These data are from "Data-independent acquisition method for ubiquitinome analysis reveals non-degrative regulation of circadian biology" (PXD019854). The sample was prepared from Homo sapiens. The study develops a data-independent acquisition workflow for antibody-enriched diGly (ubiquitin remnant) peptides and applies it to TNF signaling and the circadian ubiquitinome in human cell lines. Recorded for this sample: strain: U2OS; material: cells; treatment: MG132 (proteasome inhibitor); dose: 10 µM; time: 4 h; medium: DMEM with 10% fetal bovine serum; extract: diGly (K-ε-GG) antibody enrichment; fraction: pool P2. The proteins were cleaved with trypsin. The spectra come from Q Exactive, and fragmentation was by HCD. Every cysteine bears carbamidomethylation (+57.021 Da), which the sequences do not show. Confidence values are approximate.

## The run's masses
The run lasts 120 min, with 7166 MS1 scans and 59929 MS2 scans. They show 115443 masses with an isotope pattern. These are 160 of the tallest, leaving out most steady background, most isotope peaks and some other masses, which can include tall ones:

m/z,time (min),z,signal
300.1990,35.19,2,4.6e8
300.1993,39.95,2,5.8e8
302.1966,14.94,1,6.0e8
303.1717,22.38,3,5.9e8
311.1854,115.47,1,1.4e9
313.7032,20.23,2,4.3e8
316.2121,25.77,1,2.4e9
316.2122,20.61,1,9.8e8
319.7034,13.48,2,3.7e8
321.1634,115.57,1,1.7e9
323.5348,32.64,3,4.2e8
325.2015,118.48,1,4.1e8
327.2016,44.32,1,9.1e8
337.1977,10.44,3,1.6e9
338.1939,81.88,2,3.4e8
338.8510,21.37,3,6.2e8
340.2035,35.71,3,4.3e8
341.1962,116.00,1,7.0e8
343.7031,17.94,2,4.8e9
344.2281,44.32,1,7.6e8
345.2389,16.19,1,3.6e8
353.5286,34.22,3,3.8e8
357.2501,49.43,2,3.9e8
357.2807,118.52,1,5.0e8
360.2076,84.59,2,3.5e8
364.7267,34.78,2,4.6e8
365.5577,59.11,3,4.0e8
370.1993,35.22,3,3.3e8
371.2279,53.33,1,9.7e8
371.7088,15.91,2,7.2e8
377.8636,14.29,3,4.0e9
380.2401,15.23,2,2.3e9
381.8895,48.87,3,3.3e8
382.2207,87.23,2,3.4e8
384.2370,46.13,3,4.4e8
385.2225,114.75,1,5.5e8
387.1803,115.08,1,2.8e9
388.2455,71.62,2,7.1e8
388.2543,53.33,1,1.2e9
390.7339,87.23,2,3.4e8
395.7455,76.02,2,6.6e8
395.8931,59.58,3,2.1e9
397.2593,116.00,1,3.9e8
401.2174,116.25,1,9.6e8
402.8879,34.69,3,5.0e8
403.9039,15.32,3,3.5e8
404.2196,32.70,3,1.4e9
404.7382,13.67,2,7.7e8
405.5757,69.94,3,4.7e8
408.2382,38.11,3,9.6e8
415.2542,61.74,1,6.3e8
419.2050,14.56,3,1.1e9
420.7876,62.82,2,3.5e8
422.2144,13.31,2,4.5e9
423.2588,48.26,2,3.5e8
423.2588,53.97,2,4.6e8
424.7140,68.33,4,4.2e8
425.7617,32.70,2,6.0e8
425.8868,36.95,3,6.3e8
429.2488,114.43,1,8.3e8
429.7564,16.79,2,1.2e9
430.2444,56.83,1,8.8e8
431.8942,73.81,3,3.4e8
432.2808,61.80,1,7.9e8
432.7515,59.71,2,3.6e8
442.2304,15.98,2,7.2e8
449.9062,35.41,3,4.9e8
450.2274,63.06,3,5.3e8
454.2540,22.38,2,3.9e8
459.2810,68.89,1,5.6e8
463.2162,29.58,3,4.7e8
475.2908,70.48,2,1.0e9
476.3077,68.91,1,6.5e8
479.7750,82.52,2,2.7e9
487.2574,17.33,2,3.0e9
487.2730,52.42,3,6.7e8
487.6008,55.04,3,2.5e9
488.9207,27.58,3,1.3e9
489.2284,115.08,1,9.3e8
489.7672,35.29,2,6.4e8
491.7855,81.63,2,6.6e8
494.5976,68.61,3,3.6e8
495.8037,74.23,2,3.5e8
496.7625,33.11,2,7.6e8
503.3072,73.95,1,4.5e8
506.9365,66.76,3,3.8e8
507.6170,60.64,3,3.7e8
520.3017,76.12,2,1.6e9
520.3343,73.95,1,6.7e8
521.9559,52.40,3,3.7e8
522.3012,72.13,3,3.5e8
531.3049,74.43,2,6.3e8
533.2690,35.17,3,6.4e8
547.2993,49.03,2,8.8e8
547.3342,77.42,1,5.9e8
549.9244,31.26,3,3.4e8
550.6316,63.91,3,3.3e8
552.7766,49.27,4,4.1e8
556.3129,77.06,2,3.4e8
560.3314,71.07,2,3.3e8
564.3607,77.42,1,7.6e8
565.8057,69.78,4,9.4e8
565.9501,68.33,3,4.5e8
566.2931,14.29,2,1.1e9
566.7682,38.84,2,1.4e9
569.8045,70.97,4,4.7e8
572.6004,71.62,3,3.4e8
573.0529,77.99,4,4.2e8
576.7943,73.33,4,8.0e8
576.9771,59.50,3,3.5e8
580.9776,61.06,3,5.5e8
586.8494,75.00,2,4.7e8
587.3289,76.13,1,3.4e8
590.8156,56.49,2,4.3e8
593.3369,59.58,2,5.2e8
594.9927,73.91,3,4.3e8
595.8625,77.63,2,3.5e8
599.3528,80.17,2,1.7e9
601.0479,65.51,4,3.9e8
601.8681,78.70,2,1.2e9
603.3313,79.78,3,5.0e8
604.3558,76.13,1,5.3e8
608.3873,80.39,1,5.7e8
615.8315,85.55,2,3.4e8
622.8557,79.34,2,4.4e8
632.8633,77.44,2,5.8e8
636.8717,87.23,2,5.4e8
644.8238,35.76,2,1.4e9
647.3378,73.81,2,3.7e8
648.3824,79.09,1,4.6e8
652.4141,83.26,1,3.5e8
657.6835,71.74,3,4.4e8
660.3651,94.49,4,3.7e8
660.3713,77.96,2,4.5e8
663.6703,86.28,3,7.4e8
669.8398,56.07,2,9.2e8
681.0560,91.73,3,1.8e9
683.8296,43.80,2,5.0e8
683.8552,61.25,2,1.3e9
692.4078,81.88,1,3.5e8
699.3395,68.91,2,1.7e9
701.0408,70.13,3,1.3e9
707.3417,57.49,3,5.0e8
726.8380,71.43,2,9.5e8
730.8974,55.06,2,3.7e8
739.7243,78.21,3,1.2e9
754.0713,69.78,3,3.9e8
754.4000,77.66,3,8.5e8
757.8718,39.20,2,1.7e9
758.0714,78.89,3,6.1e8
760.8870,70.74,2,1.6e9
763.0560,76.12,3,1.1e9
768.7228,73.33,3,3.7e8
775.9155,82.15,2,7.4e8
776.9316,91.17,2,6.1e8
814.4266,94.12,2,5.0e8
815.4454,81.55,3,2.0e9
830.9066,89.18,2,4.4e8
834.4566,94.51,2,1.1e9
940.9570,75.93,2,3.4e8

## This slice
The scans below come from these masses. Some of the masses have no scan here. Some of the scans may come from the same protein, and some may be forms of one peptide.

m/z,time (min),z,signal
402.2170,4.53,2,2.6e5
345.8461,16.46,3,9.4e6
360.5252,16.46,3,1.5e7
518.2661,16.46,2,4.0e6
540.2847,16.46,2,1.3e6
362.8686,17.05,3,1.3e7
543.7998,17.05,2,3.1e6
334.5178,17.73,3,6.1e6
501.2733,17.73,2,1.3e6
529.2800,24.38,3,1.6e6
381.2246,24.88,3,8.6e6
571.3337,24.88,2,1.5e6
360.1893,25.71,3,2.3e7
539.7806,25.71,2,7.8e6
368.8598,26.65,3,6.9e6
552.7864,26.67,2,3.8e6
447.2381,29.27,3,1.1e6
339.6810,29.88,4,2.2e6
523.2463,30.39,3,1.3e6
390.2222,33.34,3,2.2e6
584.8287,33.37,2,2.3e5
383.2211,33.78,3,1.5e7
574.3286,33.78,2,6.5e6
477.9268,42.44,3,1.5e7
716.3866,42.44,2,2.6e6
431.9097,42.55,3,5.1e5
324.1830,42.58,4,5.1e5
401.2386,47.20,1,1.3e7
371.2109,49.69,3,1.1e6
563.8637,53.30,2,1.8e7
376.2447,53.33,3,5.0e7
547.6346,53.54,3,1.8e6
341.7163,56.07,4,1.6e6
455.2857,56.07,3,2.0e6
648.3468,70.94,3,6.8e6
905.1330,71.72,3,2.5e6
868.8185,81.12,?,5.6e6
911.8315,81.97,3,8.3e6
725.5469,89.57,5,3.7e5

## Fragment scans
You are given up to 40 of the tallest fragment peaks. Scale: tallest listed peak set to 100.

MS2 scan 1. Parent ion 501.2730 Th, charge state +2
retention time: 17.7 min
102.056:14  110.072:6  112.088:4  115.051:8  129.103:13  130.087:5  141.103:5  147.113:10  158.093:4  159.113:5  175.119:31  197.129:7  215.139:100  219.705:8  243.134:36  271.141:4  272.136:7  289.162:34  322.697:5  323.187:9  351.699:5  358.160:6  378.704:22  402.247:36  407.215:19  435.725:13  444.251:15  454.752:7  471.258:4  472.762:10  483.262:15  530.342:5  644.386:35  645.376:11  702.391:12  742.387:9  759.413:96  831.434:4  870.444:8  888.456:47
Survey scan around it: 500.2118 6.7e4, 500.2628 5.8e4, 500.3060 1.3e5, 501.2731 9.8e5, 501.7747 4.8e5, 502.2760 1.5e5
Interpreted peaks: 175.119 (y1 +R), 289.162 (y2 +N), 402.247 (y3 +L), 644.386 (y4 +K[GG]), 322.697 (y4++), 759.413 (y5 +D), 888.456 (y6 +E), 243.134 (b2 +LE), 358.160 (b3 +D), 158.093 (y1-NH3), 272.136 (y2-NH3), 742.387 (y5-NH3), 870.444 (y6-H2O), 435.725 (y6-H2O++), 215.139 (a2), 471.258 (internal DK[GG]L), 102.056 (imm E), 112.088 (imm R-NH3)
Hits:
1) LEDK[GG]LNR: 99%
From: Nuclear receptor-binding protein (NRBP1, Q9UHY1)

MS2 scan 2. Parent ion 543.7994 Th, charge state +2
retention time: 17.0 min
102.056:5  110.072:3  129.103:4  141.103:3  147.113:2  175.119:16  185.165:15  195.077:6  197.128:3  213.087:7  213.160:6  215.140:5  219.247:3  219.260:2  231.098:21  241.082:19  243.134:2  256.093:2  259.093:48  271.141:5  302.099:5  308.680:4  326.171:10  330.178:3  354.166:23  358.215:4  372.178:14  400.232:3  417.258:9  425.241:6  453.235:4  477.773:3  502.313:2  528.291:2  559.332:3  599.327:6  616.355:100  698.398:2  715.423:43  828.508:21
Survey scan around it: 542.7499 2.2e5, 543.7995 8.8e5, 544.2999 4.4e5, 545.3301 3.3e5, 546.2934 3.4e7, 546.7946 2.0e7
Interpreted peaks: 175.119 (y1 +R), 417.258 (y2 +K[GG]), 616.355 (y4 +AQ), 308.680 (y4++), 715.423 (y5 +V), 358.215 (y5++), 828.508 (y6 +L), 259.093 (b2 +EE), 372.178 (b3 +L), 400.232 (y2-NH3), 528.291 (y3-NH3), 599.327 (y4-NH3), 698.398 (y5-NH3), 241.082 (b2-H2O), 354.166 (b3-H2O), 453.235 (b4-H2O), 102.056 (a1), 231.098 (a2), 185.165 (internal LV-CO), 213.160 (internal LV), 215.140 (internal EL-CO), 243.134 (internal EL)
Hits:
1) EELVAQK[GG]R: 90%
From: Genetic suppressor element 1 (GSE1, Q14687)

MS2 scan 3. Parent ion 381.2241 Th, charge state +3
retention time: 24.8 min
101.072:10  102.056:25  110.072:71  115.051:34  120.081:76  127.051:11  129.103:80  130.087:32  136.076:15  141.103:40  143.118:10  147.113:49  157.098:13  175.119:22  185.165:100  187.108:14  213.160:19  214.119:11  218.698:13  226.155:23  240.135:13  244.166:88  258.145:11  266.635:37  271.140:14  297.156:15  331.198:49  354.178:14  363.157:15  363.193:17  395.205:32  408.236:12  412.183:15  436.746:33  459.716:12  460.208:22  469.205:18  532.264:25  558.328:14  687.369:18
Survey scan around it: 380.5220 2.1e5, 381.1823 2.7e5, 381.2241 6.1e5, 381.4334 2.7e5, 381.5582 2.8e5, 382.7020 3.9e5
Interpreted peaks: 147.113 (y1 +K), 244.166 (y2 +P), 331.198 (y3 +S), 558.328 (y5 +NL), 687.369 (y6 +E), 213.160 (b2 +VI), 129.103 (y1-H2O), 130.087 (y1-NH3), 226.155 (y2-H2O), 157.098 (y3-H2O++), 185.165 (a2), 102.056 (imm E)
Hits:
1) VIK[GG]ENLSPK: 99%
From: Extended synaptotagmin-2 (ESYT2, A0FGR8)

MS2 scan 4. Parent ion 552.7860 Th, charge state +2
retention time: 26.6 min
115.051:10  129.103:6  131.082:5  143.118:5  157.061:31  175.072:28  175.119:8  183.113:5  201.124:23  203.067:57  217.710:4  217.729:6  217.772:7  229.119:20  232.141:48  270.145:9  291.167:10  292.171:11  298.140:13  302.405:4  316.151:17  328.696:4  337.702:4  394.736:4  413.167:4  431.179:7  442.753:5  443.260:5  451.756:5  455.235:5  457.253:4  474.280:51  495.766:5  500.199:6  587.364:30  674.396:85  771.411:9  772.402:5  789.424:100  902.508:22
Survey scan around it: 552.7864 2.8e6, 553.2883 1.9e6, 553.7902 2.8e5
Interpreted peaks: 175.119 (y1 +R), 232.141 (y2 +G), 474.280 (y3 +K[GG]), 587.364 (y4 +L), 674.396 (y5 +S), 337.702 (y5++), 789.424 (y6 +D), 902.508 (y7 +L), 451.756 (y7++), 203.067 (b2 +SD), 316.151 (b3 +L), 431.179 (b4 +D), 457.253 (y3-NH3), 328.696 (y5-H2O++), 771.411 (y6-H2O), 772.402 (y6-NH3), 442.753 (y7-H2O++), 298.140 (b3-H2O), 413.167 (b4-H2O), 500.199 (b5-H2O), 175.072 (a2), 183.113 (internal SL-H2O), 201.124 (internal SL), 229.119 (internal DL), 443.260 (internal SLK[GG])
Hits:
1) SDLDSLK[GG]GR: 99%
From: Triokinase/FMN cyclase (TKFC, Q3LXA3)

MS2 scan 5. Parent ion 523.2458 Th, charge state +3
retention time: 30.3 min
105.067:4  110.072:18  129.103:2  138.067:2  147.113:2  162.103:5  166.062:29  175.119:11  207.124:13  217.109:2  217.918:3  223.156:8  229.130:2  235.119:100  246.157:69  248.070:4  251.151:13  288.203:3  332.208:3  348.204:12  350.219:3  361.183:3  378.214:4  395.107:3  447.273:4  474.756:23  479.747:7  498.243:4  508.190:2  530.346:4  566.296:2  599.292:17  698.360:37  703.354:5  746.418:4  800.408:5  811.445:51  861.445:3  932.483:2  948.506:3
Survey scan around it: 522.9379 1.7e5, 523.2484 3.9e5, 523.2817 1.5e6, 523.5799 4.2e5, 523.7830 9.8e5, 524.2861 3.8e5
Interpreted peaks: 175.119 (y1 +R), 288.203 (y2 +L), 530.346 (y3 +K[GG]), 746.418 (y5 +SE), 861.445 (y6 +D), 932.483 (y7 +A), 248.070 (b2 +SC), 395.107 (b3 +M[Oxidation]), 508.190 (b4 +L)
Hits:
1) SCM[Oxidation]LQADSEK[GG]LR: 90%
From: Arf-GAP with coiled-coil, ANK repeat and PH domain-containing protein 2 (ACAP2, Q15057) (or a close relative)

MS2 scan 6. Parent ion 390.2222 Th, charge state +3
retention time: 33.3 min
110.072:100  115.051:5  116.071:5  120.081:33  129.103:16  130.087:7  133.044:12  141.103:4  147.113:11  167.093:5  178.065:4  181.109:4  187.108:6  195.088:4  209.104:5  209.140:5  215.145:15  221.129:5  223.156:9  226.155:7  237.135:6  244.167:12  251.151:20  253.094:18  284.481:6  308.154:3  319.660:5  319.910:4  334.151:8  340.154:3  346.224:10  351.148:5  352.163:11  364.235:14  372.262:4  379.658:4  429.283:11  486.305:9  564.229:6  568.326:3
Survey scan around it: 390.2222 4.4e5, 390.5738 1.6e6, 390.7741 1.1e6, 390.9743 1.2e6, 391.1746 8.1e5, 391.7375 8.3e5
Interpreted peaks: 147.113 (y1 +K), 486.305 (y3 +PK[GG]), 251.151 (b2 +HL), 364.235 (b3 +I), 568.326 (b5 +FG), 129.103 (y1-H2O), 130.087 (y1-NH3), 346.224 (b3-H2O), 223.156 (a2), 110.072 (imm H), 120.081 (imm F)
Hits:
1) HLIFGDPK[GG]K: 90%
2) HLIFGDK[GG]PK: 5%
The order of two neighbouring residues is in doubt.
From: Non-structural maintenance of chromosomes element 3 homolog (NSMCE3, Q96MG7)

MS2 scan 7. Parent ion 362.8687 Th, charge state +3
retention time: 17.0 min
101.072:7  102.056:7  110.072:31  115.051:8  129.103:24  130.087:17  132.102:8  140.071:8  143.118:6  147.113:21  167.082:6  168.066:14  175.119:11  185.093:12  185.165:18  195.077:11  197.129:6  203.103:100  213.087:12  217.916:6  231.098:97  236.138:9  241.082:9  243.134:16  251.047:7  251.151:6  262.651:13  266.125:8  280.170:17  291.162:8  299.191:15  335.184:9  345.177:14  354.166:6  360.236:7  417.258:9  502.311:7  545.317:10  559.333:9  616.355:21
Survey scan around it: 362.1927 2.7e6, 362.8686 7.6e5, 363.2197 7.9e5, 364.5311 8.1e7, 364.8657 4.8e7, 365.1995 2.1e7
Same neutral mass as scan 2, in a different charge state and at about the same time. Recurring here: that scan's y1, y2 and y4.
Interpreted peaks: 175.119 (y1 +R), 417.258 (y2 +K[GG]), 545.317 (y3 +Q), 616.355 (y4 +A), 241.082 (b2-H2O), 354.166 (b3-H2O), 102.056 (a1), 231.098 (a2), 101.072 (imm Q)
Hits:
1) EELVAQK[GG]R: 75%
From: Genetic suppressor element 1 (GSE1, Q14687), if the peptide is right

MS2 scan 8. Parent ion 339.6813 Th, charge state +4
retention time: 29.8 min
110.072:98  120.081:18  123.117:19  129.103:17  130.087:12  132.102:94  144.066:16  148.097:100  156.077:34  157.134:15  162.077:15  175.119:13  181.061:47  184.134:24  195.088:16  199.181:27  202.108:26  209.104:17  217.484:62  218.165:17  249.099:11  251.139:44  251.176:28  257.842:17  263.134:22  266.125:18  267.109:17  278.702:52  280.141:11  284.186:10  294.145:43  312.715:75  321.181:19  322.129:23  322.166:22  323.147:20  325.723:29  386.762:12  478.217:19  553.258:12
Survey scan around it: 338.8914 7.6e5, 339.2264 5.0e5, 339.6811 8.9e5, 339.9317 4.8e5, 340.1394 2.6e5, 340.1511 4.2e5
Interpreted peaks: 156.077 (y1 +H), 478.217 (y4 +GHQ), 266.125 (y2-H2O), 267.109 (y2-NH3), 199.181 (a2), 110.072 (imm H)
Hits:
1) LLAAHCIVGHQH: 55%
From: Nuclear receptor-binding protein (NRBP1, Q9UHY1), if the peptide is right

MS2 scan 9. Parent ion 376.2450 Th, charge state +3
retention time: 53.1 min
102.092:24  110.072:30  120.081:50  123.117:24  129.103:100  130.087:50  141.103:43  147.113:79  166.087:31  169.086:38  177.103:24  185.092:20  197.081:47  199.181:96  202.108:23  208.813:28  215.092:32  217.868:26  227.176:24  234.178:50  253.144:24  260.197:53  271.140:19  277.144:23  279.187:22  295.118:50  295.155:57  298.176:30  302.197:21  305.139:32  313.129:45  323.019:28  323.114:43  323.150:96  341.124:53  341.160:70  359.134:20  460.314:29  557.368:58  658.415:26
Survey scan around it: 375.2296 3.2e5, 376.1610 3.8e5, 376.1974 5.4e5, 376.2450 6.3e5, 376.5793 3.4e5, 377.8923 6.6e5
Interpreted peaks: 147.113 (y1 +K), 260.197 (y2 +L), 460.314 (y4 +SI), 557.368 (y5 +P), 279.187 (y5++), 658.415 (y6 +T), 227.176 (b2 +IL), 129.103 (y1-H2O), 130.087 (y1-NH3), 199.181 (a2), 298.176 (internal PSI)
Hits:
1) ILK[GG]TPSILK: 99%
From: Derlin-2 (DERL2, Q9GZP9)

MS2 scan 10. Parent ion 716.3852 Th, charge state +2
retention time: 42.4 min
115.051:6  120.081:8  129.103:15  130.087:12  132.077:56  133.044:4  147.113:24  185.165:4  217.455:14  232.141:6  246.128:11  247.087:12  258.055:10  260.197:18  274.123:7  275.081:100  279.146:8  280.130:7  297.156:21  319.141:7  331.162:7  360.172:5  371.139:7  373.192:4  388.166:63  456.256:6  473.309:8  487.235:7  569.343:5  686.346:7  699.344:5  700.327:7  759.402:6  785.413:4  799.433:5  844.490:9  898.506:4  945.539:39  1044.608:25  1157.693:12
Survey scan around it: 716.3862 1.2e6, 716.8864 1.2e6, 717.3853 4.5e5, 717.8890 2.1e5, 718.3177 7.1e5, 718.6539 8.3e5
Interpreted peaks: 147.113 (y1 +K), 260.197 (y2 +L), 473.309 (y4 +NV), 844.490 (y6 +EK[GG]), 945.539 (y7 +T), 1044.608 (y8 +V), 1157.693 (y9 +L), 275.081 (b2 +NC), 388.166 (b3 +L), 487.235 (b4 +V), 129.103 (y1-H2O), 130.087 (y1-NH3), 258.055 (b2-NH3), 371.139 (b3-NH3), 247.087 (a2), 360.172 (a3), 246.128 (internal CL-CO), 274.123 (internal CL), 373.192 (internal CLV), 456.256 (internal K[GG]NV), 569.343 (internal K[GG]NVL), 133.044 (imm C(cam))
Hits:
1) NCLVTEK[GG]NVLK: 99%
From: Tyrosine-protein kinase Fes/Fps (FES, P07332)

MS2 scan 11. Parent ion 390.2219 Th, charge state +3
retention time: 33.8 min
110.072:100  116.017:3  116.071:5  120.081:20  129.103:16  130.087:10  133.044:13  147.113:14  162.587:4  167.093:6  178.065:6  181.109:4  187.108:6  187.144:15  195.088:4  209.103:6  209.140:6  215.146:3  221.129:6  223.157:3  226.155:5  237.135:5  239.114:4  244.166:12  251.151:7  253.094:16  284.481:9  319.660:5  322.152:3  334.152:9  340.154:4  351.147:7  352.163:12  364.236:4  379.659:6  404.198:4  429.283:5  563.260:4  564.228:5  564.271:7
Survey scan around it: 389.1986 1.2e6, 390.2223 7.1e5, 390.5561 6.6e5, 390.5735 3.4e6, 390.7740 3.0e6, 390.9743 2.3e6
The same precursor as scan 6. The peaks in common include scan 6's b2, b3 and y1.
Interpreted peaks: 147.113 (y1 +K), 251.151 (b2 +HL), 364.236 (b3 +I), 129.103 (y1-H2O), 130.087 (y1-NH3), 223.157 (a2), 110.072 (imm H), 120.081 (imm F)
Hits:
1) HLIFGDPK[GG]K: 65%
2) HLIFGDK[GG]PK: 5%
The order of two neighbouring residues is in doubt.
From: Non-structural maintenance of chromosomes element 3 homolog (NSMCE3, Q96MG7), if the peptide is right

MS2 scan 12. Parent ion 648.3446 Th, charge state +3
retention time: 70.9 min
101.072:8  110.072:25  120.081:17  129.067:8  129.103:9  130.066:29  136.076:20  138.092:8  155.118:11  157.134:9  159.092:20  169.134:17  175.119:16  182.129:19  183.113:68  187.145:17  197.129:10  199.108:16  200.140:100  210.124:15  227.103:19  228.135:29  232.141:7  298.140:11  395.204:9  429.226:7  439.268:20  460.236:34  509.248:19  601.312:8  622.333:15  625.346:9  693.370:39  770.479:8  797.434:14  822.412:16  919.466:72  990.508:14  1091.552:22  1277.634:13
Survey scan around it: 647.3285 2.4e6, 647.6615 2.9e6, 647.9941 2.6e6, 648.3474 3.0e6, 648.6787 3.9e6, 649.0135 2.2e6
Interpreted peaks: 175.119 (y1 +R), 232.141 (y2 +G), 395.204 (y3 +Y), 509.248 (y4 +N), 622.333 (y5 +L), 693.370 (y6 +A), 822.412 (y7 +E), 919.466 (y8 +P), 460.236 (y8++), 990.508 (y9 +A), 1091.552 (y10 +T), 1277.634 (y11 +W), 228.135 (b2 +QV), 210.124 (b2-H2O), 101.072 (a1), 200.140 (a2), 169.134 (internal VP-CO), 197.129 (internal VP), 199.108 (internal PE-CO), 227.103 (internal PE), 298.140 (internal APE), 429.226 (internal K[GG]W), 439.268 (internal PVK[GG]), 601.312 (internal K[GG]WTA), 625.346 (internal PVK[GG]W), 797.434 (internal PVK[GG]WTA), 136.076 (imm Y), 159.092 (imm W)
Hits:
1) QVPVK[GG]WTAPEALNYGR: 99%
From: Tyrosine-protein kinase Fes/Fps (FES, P07332)

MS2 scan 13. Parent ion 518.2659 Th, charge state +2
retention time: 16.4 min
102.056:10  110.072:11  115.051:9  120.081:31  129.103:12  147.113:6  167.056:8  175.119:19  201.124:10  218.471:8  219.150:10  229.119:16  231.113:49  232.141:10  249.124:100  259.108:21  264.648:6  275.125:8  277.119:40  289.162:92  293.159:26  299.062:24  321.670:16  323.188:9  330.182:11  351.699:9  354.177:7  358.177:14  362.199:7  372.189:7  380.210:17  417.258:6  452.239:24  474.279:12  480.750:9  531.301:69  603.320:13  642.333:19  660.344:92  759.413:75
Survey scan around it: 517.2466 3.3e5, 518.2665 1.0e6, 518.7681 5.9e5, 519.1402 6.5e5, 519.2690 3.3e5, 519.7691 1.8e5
Interpreted peaks: 175.119 (y1 +R), 232.141 (y2 +G), 289.162 (y3 +G), 531.301 (y4 +K[GG]), 660.344 (y5 +E), 759.413 (y6 +V), 380.210 (y6++), 277.119 (b2 +EF), 642.333 (y5-H2O), 321.670 (y5-H2O++), 259.108 (b2-H2O), 358.177 (b3-H2O), 102.056 (a1), 249.124 (a2), 115.051 (internal GG), 201.124 (internal VE-CO), 229.119 (internal VE), 354.177 (internal EK[GG]-H2O), 372.189 (internal EK[GG]), 120.081 (imm F)
Hits:
1) EFVEK[GG]GGR: 99%
From: Tyrosine-protein kinase Fes/Fps (FES, P07332)

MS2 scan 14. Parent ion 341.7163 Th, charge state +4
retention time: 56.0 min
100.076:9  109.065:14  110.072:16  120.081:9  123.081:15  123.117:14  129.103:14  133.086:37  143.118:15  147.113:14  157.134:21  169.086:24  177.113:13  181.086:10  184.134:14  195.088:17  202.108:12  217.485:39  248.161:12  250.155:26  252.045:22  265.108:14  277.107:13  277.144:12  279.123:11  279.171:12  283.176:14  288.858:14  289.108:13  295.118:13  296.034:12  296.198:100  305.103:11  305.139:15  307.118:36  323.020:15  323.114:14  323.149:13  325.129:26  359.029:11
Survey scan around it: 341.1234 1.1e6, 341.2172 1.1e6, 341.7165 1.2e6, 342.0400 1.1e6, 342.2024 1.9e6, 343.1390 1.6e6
Interpreted peaks: 147.113 (y1 +K), 248.161 (y2 +T), 296.198 (y7+++), 129.103 (y1-H2O), 143.118 (a2), 110.072 (imm H)
Hits:
1) VALGHGLK[GG]LLTK: 90%
From: FACT complex subunit SSRP1 (SSRP1, Q08945)

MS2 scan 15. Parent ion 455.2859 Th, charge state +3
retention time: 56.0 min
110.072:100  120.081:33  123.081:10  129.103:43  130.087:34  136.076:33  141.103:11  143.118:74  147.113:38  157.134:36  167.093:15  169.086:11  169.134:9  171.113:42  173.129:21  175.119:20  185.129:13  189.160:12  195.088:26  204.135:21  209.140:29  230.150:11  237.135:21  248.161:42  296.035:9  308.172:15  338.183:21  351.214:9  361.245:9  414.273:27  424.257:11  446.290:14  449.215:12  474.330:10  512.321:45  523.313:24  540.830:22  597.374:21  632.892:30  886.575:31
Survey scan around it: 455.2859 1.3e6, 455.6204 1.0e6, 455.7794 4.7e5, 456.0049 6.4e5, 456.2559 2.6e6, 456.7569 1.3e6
Interpreted peaks: 147.113 (y1 +K), 248.161 (y2 +T), 361.245 (y3 +L), 474.330 (y4 +L), 886.575 (y7 +GLK[GG]), 512.321 (y8++ +H), 540.830 (y9++ +G), 597.374 (y10++ +L), 632.892 (y11++ +A), 171.113 (b2 +VA), 129.103 (y1-H2O), 130.087 (y1-NH3), 230.150 (y2-H2O), 143.118 (a2), 157.134 (internal AL-CO), 167.093 (internal GH-CO), 185.129 (internal AL), 195.088 (internal GH), 308.172 (internal LGH), 110.072 (imm H)
Hits:
1) VALGHGLK[GG]LLTK: 99%
From: FACT complex subunit SSRP1 (SSRP1, Q08945)

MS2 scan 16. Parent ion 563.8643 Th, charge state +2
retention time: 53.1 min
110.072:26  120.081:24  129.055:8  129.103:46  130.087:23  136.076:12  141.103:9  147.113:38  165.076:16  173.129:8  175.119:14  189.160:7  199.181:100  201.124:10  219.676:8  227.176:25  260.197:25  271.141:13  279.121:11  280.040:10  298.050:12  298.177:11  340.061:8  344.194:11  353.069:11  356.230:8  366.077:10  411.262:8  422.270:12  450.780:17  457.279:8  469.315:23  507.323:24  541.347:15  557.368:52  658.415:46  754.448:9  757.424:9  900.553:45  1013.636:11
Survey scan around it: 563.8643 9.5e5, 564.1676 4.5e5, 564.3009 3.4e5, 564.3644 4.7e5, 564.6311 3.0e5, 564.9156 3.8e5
Same neutral mass as scan 9, at another charge and at about the same time. The peaks in common include that scan's b2, y1, y2, y5 and y6.
Interpreted peaks: 147.113 (y1 +K), 260.197 (y2 +L), 557.368 (y5 +PSI), 658.415 (y6 +T), 900.553 (y7 +K[GG]), 450.780 (y7++), 1013.636 (y8 +L), 507.323 (y8++), 227.176 (b2 +IL), 469.315 (b3 +K[GG]), 754.448 (b6 +TPS), 129.103 (y1-H2O), 130.087 (y1-NH3), 199.181 (a2), 173.129 (internal SI-CO), 201.124 (internal SI), 298.177 (internal PSI), 344.194 (internal K[GG]T), 356.230 (internal LK[GG]), 411.262 (internal PSIL), 457.279 (internal LK[GG]T)
Hits:
1) ILK[GG]TPSILK: 99%
From: Derlin-2 (DERL2, Q9GZP9)

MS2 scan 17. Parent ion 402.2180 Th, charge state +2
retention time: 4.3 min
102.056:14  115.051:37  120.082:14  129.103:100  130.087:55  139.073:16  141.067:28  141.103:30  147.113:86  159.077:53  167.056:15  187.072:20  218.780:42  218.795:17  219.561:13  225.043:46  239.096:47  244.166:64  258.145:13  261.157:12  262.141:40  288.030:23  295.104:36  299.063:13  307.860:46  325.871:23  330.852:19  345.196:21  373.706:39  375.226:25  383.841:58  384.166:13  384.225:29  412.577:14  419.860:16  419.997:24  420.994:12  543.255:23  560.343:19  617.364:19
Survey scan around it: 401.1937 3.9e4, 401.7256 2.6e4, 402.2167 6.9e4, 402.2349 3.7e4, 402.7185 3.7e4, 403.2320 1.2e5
Interpreted peaks: no assignments
Hits: no peptide assigned

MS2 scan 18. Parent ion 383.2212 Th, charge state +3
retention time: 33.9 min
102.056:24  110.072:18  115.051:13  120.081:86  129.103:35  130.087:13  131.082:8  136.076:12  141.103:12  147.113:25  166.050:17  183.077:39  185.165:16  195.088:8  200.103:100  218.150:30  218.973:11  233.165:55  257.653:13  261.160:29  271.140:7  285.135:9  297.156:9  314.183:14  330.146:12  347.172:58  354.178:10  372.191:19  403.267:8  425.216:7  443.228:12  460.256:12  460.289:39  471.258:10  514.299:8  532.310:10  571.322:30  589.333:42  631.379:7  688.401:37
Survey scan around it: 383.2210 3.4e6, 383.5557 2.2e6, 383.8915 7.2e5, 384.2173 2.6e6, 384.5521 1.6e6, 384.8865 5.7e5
Interpreted peaks: 147.113 (y1 +K), 218.150 (y2 +A), 460.289 (y3 +K[GG]), 589.333 (y4 +E), 688.401 (y5 +V), 200.103 (b2 +AQ), 347.172 (b3 +F), 460.256 (b4 +L), 129.103 (y1-H2O), 130.087 (y1-NH3), 571.322 (y4-H2O), 183.077 (b2-NH3), 330.146 (b3-NH3), 443.228 (b4-NH3), 233.165 (internal FL-CO), 261.160 (internal FL), 314.183 (internal K[GG]A), 354.178 (internal EK[GG]-H2O), 372.191 (internal EK[GG]), 471.258 (internal VEK[GG]), 102.056 (imm E), 120.081 (imm F)
Hits:
1) AQFLVEK[GG]AK: 99%
From: Prohibitin-2 (PHB2, Q99623)

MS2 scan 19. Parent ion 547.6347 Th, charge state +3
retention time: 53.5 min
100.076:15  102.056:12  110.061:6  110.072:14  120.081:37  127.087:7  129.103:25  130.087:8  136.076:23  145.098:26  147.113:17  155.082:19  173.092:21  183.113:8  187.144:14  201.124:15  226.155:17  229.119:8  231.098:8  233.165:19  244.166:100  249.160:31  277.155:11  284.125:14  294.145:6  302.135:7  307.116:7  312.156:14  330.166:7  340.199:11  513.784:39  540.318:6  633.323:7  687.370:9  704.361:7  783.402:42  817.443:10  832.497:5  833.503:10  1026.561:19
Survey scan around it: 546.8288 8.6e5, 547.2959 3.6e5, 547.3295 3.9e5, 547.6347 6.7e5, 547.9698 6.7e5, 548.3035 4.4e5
Interpreted peaks: 147.113 (y1 +K), 244.166 (y2 +P), 687.370 (y6), 1026.561 (y8 +PK[GG]), 513.784 (y8++), 173.092 (b2 +AT), 302.135 (b3 +E), 129.103 (y1-H2O), 130.087 (y1-NH3), 226.155 (y2-H2O), 155.082 (b2-H2O), 284.125 (b3-H2O), 145.098 (a2), 183.113 (internal VT-H2O), 201.124 (internal VT), 229.119 (internal EV), 231.098 (internal TE), 312.156 (internal TEV-H2O), 330.166 (internal TEV), 340.199 (internal PK[GG]), 540.318 (internal LPK[GG]S), 783.402 (internal PK[GG]SIQD), 102.056 (imm E)
Hits:
1) ATEVTLPK[GG]SIQDPK: 90%
From: Protein downstream neighbor of Son (DONSON, Q9NYP3)

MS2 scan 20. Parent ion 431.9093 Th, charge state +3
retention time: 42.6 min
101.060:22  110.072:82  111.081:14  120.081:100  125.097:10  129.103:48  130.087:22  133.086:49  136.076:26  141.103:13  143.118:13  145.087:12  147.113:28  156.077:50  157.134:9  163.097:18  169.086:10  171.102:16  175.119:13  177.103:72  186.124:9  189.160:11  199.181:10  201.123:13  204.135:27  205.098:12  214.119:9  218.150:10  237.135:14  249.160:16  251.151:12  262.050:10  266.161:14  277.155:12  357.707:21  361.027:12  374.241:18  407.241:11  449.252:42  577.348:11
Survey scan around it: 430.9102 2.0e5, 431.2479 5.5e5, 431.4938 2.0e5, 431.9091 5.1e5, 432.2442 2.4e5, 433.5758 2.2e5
Interpreted peaks: 156.077 (y1 +H), 449.252 (y4 +PPV), 577.348 (y5 +K), 357.707 (y6++ +H), 407.241 (y7++ +V), 205.098 (b2 +GF), 237.135 (y2-H2O), 177.103 (a2), 249.160 (internal IY-CO), 266.161 (internal HK), 277.155 (internal IY), 110.072 (imm H), 120.081 (imm F), 136.076 (imm Y)
Hits:
1) GFIYVHKPPVH: 99%
From: FACT complex subunit SSRP1 (SSRP1, Q08945)

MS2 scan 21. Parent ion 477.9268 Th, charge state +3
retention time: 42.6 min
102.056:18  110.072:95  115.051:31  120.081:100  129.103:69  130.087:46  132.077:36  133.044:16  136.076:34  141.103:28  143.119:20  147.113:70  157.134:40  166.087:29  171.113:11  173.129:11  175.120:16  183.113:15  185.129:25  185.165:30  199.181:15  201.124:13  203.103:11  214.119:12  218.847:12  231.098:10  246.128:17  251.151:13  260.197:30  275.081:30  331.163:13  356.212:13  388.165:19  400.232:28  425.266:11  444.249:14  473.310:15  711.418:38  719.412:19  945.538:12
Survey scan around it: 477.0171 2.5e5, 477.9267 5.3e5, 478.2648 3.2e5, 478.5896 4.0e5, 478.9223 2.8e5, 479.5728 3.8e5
The same neutral mass as scan 10, at another charge and at about the same time. Shared peaks include that scan's b2, b3, y1, y2, y4 and y7.
Interpreted peaks: 147.113 (y1 +K), 260.197 (y2 +L), 473.310 (y4 +NV), 945.538 (y7 +TEK[GG]), 275.081 (b2 +NC), 388.165 (b3 +L), 129.103 (y1-H2O), 130.087 (y1-NH3), 102.056 (imm E), 133.044 (imm C(cam))
Hits:
1) NCLVTEK[GG]NVLK: 99%
From: Tyrosine-protein kinase Fes/Fps (FES, P07332)

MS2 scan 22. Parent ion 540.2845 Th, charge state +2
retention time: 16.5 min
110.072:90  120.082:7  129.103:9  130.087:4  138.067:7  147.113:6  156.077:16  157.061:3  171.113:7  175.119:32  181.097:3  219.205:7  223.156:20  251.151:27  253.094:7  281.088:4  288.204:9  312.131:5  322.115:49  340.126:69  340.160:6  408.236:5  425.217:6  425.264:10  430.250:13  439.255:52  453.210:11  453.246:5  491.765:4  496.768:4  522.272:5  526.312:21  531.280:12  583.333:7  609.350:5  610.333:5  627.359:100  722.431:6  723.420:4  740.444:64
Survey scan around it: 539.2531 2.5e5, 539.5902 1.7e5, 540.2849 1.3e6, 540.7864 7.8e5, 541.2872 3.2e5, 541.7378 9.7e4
Interpreted peaks: 175.119 (y1 +R), 288.204 (y2 +I), 425.264 (y3 +H), 526.312 (y4 +T), 627.359 (y5 +T), 740.444 (y6 +L), 439.255 (y7++ +H), 496.768 (y8++ +D), 340.126 (b3 +SDH), 453.210 (b4 +L), 408.236 (y3-NH3), 609.350 (y5-H2O), 610.333 (y5-NH3), 722.431 (y6-H2O), 723.420 (y6-NH3), 430.250 (y7-H2O++), 322.115 (b3-H2O), 312.131 (a3), 425.217 (a4), 531.280 (precursor-H2O++), 223.156 (internal HL-CO), 251.151 (internal HL), 253.094 (internal DH), 340.160 (internal TTH), 453.246 (internal HLTT), 110.072 (imm H)
Hits:
1) SDHLTTHIR: 99%
From: Early growth response protein 1 (EGR1, P18146) (or a close relative)

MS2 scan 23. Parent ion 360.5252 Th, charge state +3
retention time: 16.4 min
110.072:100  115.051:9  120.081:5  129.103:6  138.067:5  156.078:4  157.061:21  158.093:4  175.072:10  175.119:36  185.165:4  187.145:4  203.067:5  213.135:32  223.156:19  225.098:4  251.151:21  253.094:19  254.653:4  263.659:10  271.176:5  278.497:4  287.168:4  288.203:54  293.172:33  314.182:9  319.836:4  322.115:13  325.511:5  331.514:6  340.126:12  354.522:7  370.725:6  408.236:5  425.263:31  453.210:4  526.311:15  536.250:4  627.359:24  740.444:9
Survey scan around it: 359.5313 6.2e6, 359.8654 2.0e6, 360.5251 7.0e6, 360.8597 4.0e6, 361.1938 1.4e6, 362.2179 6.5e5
Same neutral mass as scan 22, in a different charge state and at about the same time. Shared peaks include scan 22's b3, b4, y1, y2, y3, y4, y5 and y6.
Interpreted peaks: 175.119 (y1 +R), 288.203 (y2 +I), 425.263 (y3 +H), 213.135 (y3++), 526.311 (y4 +T), 263.659 (y4++), 627.359 (y5 +T), 314.182 (y5++), 740.444 (y6 +L), 370.725 (y6++), 293.172 (y7+++ +H), 331.514 (y8+++ +D), 203.067 (b2 +SD), 340.126 (b3 +H), 453.210 (b4 +L), 158.093 (y1-NH3), 271.176 (y2-NH3), 408.236 (y3-NH3), 254.653 (y4-H2O++), 322.115 (b3-H2O), 536.250 (b5-H2O), 175.072 (a2), 354.522 (precursor-H2O+++), 223.156 (internal HL-CO), 225.098 (internal DH-CO), 251.151 (internal HL), 253.094 (internal DH), 110.072 (imm H)
Hits:
1) SDHLTTHIR: 99%
From: Early growth response protein 1 (EGR1, P18146) (or a close relative)

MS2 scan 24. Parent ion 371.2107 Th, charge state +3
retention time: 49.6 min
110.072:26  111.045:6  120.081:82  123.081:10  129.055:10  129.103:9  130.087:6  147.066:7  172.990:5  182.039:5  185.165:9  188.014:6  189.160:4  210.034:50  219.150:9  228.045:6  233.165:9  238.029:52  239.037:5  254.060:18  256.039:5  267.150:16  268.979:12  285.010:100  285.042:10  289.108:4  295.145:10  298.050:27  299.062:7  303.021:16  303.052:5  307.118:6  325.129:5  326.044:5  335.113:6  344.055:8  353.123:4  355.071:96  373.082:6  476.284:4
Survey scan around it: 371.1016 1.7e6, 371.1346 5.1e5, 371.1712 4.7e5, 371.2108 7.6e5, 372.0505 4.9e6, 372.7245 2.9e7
Interpreted peaks: 476.284 (y3 +SK[GG]K), 295.145 (b2 +FF), 129.103 (y1-H2O), 130.087 (y1-NH3), 267.150 (a2), 120.081 (imm F)
Hits:
1) FFVLESK[GG]K: 75%
2) FFVLESKK[GG]: 5%
The fragments leave the site open.
From: Isoform 3 of Methenyltetrahydrofolate synthase domain-containing protein (MTHFSD, Q2M296-3)

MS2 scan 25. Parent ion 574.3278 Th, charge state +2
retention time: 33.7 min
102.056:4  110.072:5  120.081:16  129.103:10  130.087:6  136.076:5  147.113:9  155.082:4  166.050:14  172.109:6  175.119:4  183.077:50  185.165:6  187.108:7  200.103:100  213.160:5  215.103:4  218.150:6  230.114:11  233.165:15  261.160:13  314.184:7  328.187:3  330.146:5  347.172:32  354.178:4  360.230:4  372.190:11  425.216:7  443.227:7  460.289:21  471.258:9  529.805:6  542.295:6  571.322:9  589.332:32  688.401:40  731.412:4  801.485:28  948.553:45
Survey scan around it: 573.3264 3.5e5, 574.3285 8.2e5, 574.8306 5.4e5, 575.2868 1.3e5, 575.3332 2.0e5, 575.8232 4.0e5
The same neutral mass as scan 18, in a different charge state and at about the same time. Shared peaks include that scan's b2, b3, y1, y2, y3, y4 and y5.
Interpreted peaks: 147.113 (y1 +K), 218.150 (y2 +A), 460.289 (y3 +K[GG]), 589.332 (y4 +E), 688.401 (y5 +V), 801.485 (y6 +L), 948.553 (y7 +F), 200.103 (b2 +AQ), 347.172 (b3 +F), 129.103 (y1-H2O), 130.087 (y1-NH3), 571.322 (y4-H2O), 529.805 (y8-H2O++), 183.077 (b2-NH3), 330.146 (b3-NH3), 443.227 (b4-NH3), 542.295 (b5-NH3), 172.109 (a2), 185.165 (internal LV-CO), 213.160 (internal LV), 233.165 (internal FL-CO), 261.160 (internal FL), 314.184 (internal K[GG]A), 354.178 (internal EK[GG]-H2O), 360.230 (internal FLV), 372.190 (internal EK[GG]), 471.258 (internal VEK[GG]), 102.056 (imm E), 120.081 (imm F)
Hits:
1) AQFLVEK[GG]AK: 98%
From: Prohibitin-2 (PHB2, Q99623)

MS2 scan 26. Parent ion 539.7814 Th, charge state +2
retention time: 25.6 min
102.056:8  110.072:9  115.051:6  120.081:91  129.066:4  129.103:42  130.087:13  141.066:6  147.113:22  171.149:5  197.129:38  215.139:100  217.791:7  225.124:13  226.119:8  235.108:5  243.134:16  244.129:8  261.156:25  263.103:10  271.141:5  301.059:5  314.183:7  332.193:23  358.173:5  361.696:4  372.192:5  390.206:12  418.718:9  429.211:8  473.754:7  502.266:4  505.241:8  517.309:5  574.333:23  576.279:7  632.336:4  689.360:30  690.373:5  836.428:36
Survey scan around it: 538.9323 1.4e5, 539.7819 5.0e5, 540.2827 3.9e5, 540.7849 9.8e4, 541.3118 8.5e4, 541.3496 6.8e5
Interpreted peaks: 147.113 (y1 +K), 261.156 (y2 +N), 332.193 (y3 +A), 574.333 (y4 +K[GG]), 689.360 (y5 +D), 836.428 (y6 +F), 418.718 (y6++), 243.134 (b2 +EL), 390.206 (b3 +F), 129.103 (y1-H2O), 130.087 (y1-NH3), 244.129 (y2-NH3), 314.183 (y3-H2O), 225.124 (b2-H2O), 372.192 (b3-H2O), 102.056 (a1), 215.139 (a2), 235.108 (internal FD-CO), 263.103 (internal FD), 358.173 (internal DK[GG]), 429.211 (internal DK[GG]A), 505.241 (internal FDK[GG]), 576.279 (internal FDK[GG]A), 120.081 (imm F)
Hits:
1) ELFDK[GG]ANK: 99%
From: Transmembrane protein 256 (TMEM256, Q8N2U0)

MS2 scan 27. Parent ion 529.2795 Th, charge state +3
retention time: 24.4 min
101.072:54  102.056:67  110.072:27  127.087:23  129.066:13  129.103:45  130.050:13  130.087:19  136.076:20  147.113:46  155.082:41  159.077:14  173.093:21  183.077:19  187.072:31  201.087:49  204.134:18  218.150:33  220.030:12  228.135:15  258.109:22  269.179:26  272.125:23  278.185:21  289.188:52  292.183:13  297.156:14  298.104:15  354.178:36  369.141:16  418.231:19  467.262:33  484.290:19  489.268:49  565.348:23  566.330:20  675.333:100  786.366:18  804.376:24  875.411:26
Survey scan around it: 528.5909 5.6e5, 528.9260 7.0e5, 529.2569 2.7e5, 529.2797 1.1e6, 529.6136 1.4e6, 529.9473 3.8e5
Interpreted peaks: 147.113 (y1 +K), 218.150 (y2 +A), 289.188 (y3 +A), 418.231 (y4 +E), 489.268 (y5 +A), 675.333 (y7 +GE), 804.376 (y8 +E), 875.411 (y9 +A), 484.290 (b3 +QK[GG]I), 292.183 (b4++ +V), 129.103 (y1-H2O), 130.087 (y1-NH3), 786.366 (y8-H2O), 354.178 (b2-NH3), 467.262 (b3-NH3), 565.348 (b4-H2O), 566.330 (b4-NH3), 101.072 (a1), 159.077 (internal EG-CO), 173.093 (internal AE-CO), 183.077 (internal AE-H2O), 187.072 (internal EG), 201.087 (internal AE), 228.135 (internal VQ), 258.109 (internal AEG), 272.125 (internal AEA), 102.056 (imm E)
Hits:
1) QK[GG]IVQAEGEAEAAK: 99%
From: Prohibitin-2 (PHB2, Q99623)

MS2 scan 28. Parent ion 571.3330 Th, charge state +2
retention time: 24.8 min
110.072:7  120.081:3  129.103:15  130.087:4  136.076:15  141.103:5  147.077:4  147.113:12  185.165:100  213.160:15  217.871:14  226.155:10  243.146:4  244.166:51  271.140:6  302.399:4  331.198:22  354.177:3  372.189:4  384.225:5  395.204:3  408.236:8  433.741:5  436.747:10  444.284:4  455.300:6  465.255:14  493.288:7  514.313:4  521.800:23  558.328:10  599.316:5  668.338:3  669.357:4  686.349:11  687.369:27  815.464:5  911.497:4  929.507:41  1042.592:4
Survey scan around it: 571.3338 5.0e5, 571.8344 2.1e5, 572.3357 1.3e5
The same neutral mass as scan 3, in a different charge state and at about the same time. Recurring here: scan 3's b2, y1, y2, y3, y5 and y6.
Interpreted peaks: 147.113 (y1 +K), 244.166 (y2 +P), 331.198 (y3 +S), 444.284 (y4 +L), 558.328 (y5 +N), 687.369 (y6 +E), 929.507 (y7 +K[GG]), 465.255 (y7++), 1042.592 (y8 +I), 521.800 (y8++), 213.160 (b2 +VI), 455.300 (b3 +K[GG]), 129.103 (y1-H2O), 130.087 (y1-NH3), 226.155 (y2-H2O), 669.357 (y6-H2O), 911.497 (y7-H2O), 185.165 (a2), 354.177 (internal K[GG]E-H2O), 372.189 (internal K[GG]E), 599.316 (internal IK[GG]EN)
Hits:
1) VIK[GG]ENLSPK: 99%
From: Extended synaptotagmin-2 (ESYT2, A0FGR8)

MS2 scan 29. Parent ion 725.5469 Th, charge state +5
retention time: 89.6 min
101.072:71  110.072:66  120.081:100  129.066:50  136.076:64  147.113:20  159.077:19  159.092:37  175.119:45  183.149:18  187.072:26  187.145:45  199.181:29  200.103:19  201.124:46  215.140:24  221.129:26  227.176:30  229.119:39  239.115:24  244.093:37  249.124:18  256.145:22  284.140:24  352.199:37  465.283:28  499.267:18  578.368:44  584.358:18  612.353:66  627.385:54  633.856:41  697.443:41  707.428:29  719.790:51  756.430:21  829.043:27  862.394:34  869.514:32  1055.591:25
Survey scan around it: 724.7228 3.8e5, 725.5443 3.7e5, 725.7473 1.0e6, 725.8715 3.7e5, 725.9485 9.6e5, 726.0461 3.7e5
Interpreted peaks: 175.119 (y1 +R), 627.385 (y5), 756.430 (y6 +E), 869.514 (y7 +L), 1055.591 (y8 +W), 862.394 (y20+++), 129.066 (b2 +GA), 244.093 (b3 +D), 101.072 (a2), 110.072 (imm H), 120.081 (imm F), 159.092 (imm W)
Hits:
1) GADAAQAK[GG]VLTFLDSHCECNEHWLEPLLER: 90%
From: Polypeptide N-acetylgalactosaminyltransferase 2 (GALNT2, Q10471)

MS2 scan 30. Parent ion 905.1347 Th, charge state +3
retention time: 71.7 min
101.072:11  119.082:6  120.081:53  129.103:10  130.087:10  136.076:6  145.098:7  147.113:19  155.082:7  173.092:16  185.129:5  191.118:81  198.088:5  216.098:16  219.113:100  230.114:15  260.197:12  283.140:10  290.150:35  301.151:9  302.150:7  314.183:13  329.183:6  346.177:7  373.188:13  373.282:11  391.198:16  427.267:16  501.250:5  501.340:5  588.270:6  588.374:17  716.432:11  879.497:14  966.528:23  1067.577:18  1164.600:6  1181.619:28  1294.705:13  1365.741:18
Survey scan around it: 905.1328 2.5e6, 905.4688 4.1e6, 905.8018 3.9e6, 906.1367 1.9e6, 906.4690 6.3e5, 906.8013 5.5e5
Interpreted peaks: 147.113 (y1 +K), 260.197 (y2 +I), 373.282 (y3 +L), 501.340 (y4 +Q), 588.374 (y5 +S), 716.432 (y6 +Q), 879.497 (y7 +Y), 966.528 (y8 +S), 1067.577 (y9 +T), 1181.619 (y10 +N), 1294.705 (y11 +L), 1365.741 (y12 +A), 219.113 (b2 +AF), 290.150 (b3 +A), 391.198 (b4 +T), 129.103 (y1-H2O), 130.087 (y1-NH3), 1164.600 (y10-NH3), 373.188 (b4-H2O), 501.250 (b5-H2O), 191.118 (a2), 145.098 (internal AT-CO), 155.082 (internal AT-H2O), 173.092 (internal AT), 185.129 (internal AL), 198.088 (internal QS-H2O), 216.098 (internal QS), 230.114 (internal TQ), 283.140 (internal ATQ-H2O), 301.151 (internal ATQ), 314.183 (internal K[GG]A), 329.183 (internal LNT), 427.267 (internal LK[GG]A), 101.072 (imm Q), 120.081 (imm F), 136.076 (imm Y)
Hits:
1) AFATQSGSQDLK[GG]ALNTSYQSQLIK: 99%
From: Early growth response protein 1 (EGR1, P18146)

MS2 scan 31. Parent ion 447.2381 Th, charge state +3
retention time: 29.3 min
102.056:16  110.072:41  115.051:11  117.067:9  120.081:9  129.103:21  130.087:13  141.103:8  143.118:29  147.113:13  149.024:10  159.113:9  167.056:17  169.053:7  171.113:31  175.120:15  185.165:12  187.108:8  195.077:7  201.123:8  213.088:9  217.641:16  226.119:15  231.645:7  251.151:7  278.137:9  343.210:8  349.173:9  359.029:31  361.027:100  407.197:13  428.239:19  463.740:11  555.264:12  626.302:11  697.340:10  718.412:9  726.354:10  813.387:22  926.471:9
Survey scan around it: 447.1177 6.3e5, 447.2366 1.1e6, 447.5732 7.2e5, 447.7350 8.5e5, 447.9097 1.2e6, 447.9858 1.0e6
Interpreted peaks: 147.113 (y1 +K), 726.354 (y6), 813.387 (y7 +S), 407.197 (y7++), 926.471 (y8 +L), 463.740 (y8++), 129.103 (y1-H2O), 130.087 (y1-NH3), 226.119 (b3-H2O), 117.067 (a2), 102.056 (imm E), 110.072 (imm H)
Hits:
1) GSVAVLSAEQNHK: 90%
From: Genetic suppressor element 1 (GSE1, Q14687)

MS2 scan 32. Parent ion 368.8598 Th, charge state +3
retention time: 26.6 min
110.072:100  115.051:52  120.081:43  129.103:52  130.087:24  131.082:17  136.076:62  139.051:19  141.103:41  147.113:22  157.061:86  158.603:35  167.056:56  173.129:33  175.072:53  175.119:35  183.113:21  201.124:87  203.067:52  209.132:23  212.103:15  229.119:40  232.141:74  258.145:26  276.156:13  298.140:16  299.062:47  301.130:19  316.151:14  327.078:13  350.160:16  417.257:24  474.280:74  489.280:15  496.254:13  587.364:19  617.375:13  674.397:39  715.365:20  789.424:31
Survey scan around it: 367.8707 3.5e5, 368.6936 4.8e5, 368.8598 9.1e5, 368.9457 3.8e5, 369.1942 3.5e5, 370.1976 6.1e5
The same neutral mass as scan 4, in a different charge state and at about the same time. Shared peaks include scan 4's b2, b3, y1, y2, y3, y4, y5 and y6.
Interpreted peaks: 175.119 (y1 +R), 232.141 (y2 +G), 474.280 (y3 +K[GG]), 587.364 (y4 +L), 674.397 (y5 +S), 789.424 (y6 +D), 203.067 (b2 +SD), 316.151 (b3 +L), 298.140 (b3-H2O), 175.072 (a2)
Hits:
1) SDLDSLK[GG]GR: 99%
From: Triokinase/FMN cyclase (TKFC, Q3LXA3)

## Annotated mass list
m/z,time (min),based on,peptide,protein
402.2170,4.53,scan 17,unknown,-
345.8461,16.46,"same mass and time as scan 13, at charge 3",EFVEK[GG]GGR,FES
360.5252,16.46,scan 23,SDHLTTHIR,EGR1 (or a close relative)
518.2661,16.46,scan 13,EFVEK[GG]GGR,FES
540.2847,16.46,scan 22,SDHLTTHIR,EGR1 (or a close relative)
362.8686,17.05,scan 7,EELVAQK[GG]R (uncertain),"GSE1, if the peptide is right"
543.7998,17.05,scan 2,EELVAQK[GG]R,GSE1
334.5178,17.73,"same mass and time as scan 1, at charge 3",LEDK[GG]LNR,NRBP1
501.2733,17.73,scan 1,LEDK[GG]LNR,NRBP1
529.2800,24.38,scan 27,QK[GG]IVQAEGEAEAAK,PHB2
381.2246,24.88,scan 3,VIK[GG]ENLSPK,ESYT2
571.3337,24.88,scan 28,VIK[GG]ENLSPK,ESYT2
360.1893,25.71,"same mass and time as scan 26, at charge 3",ELFDK[GG]ANK,TMEM256
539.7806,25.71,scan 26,ELFDK[GG]ANK,TMEM256
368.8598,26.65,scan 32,SDLDSLK[GG]GR,TKFC
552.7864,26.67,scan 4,SDLDSLK[GG]GR,TKFC
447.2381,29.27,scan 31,GSVAVLSAEQNHK,GSE1
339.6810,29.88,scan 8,LLAAHCIVGHQH (uncertain),"NRBP1, if the peptide is right"
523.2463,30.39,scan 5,SCM[Oxidation]LQADSEK[GG]LR,ACAP2 (or a close relative)
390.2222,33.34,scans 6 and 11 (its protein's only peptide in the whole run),HLIFGDPK[GG]K,NSMCE3 (rests on one peptide)
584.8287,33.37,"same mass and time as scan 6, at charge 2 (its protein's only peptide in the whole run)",HLIFGDPK[GG]K,NSMCE3 (rests on one peptide)
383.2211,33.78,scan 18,AQFLVEK[GG]AK,PHB2
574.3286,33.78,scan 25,AQFLVEK[GG]AK,PHB2
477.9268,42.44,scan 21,NCLVTEK[GG]NVLK,FES
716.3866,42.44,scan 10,NCLVTEK[GG]NVLK,FES
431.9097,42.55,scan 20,GFIYVHKPPVH,SSRP1
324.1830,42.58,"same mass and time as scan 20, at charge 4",GFIYVHKPPVH,SSRP1
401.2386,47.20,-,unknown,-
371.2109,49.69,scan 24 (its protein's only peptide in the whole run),FFVLESK[GG]K (site uncertain),MTHFSD (rests on one peptide)
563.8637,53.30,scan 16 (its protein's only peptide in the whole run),ILK[GG]TPSILK,DERL2 (rests on one peptide)
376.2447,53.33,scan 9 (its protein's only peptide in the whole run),ILK[GG]TPSILK,DERL2 (rests on one peptide)
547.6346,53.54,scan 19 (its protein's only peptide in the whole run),ATEVTLPK[GG]SIQDPK,DONSON (rests on one peptide)
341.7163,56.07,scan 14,VALGHGLK[GG]LLTK,SSRP1
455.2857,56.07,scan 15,VALGHGLK[GG]LLTK,SSRP1
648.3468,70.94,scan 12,QVPVK[GG]WTAPEALNYGR,FES
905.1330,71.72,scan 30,AFATQSGSQDLK[GG]ALNTSYQSQLIK,EGR1
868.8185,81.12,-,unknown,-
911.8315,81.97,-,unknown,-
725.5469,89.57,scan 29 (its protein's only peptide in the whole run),GADAAQAK[GG]VLTFLDSHCECNEHWLEPLLER,GALNT2 (rests on one peptide)

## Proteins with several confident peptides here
- Scans 2 and 31: 2 peptides of Genetic suppressor element 1 (GSE1, Q14687). These scans cover residues 808-815 and 1044-1056 of its 1217 residues. Scan 7 may belong here too.
- Scans 10, 12, 13 and 21: 3 peptides of Tyrosine-protein kinase Fes/Fps (FES, P07332). These scans cover residues 688-698, 721-736 and 771-778 of its 822 residues.
- Scans 14, 15 and 20: 2 peptides of FACT complex subunit SSRP1 (SSRP1, Q08945). These scans cover residues 56-67 and 358-368 of its 709 residues.
- Scans 18, 25 and 27: 2 peptides of Prohibitin-2 (PHB2, Q99623). These scans cover residues 210-218 and 223-236 of its 299 residues.
- Scans 22, 23 and 30: 2 peptides of Early growth response protein 1 (EGR1, P18146). These scans cover residues 294-317 and 380-388 of its 543 residues. 1 of the peptides could also come from a close relative.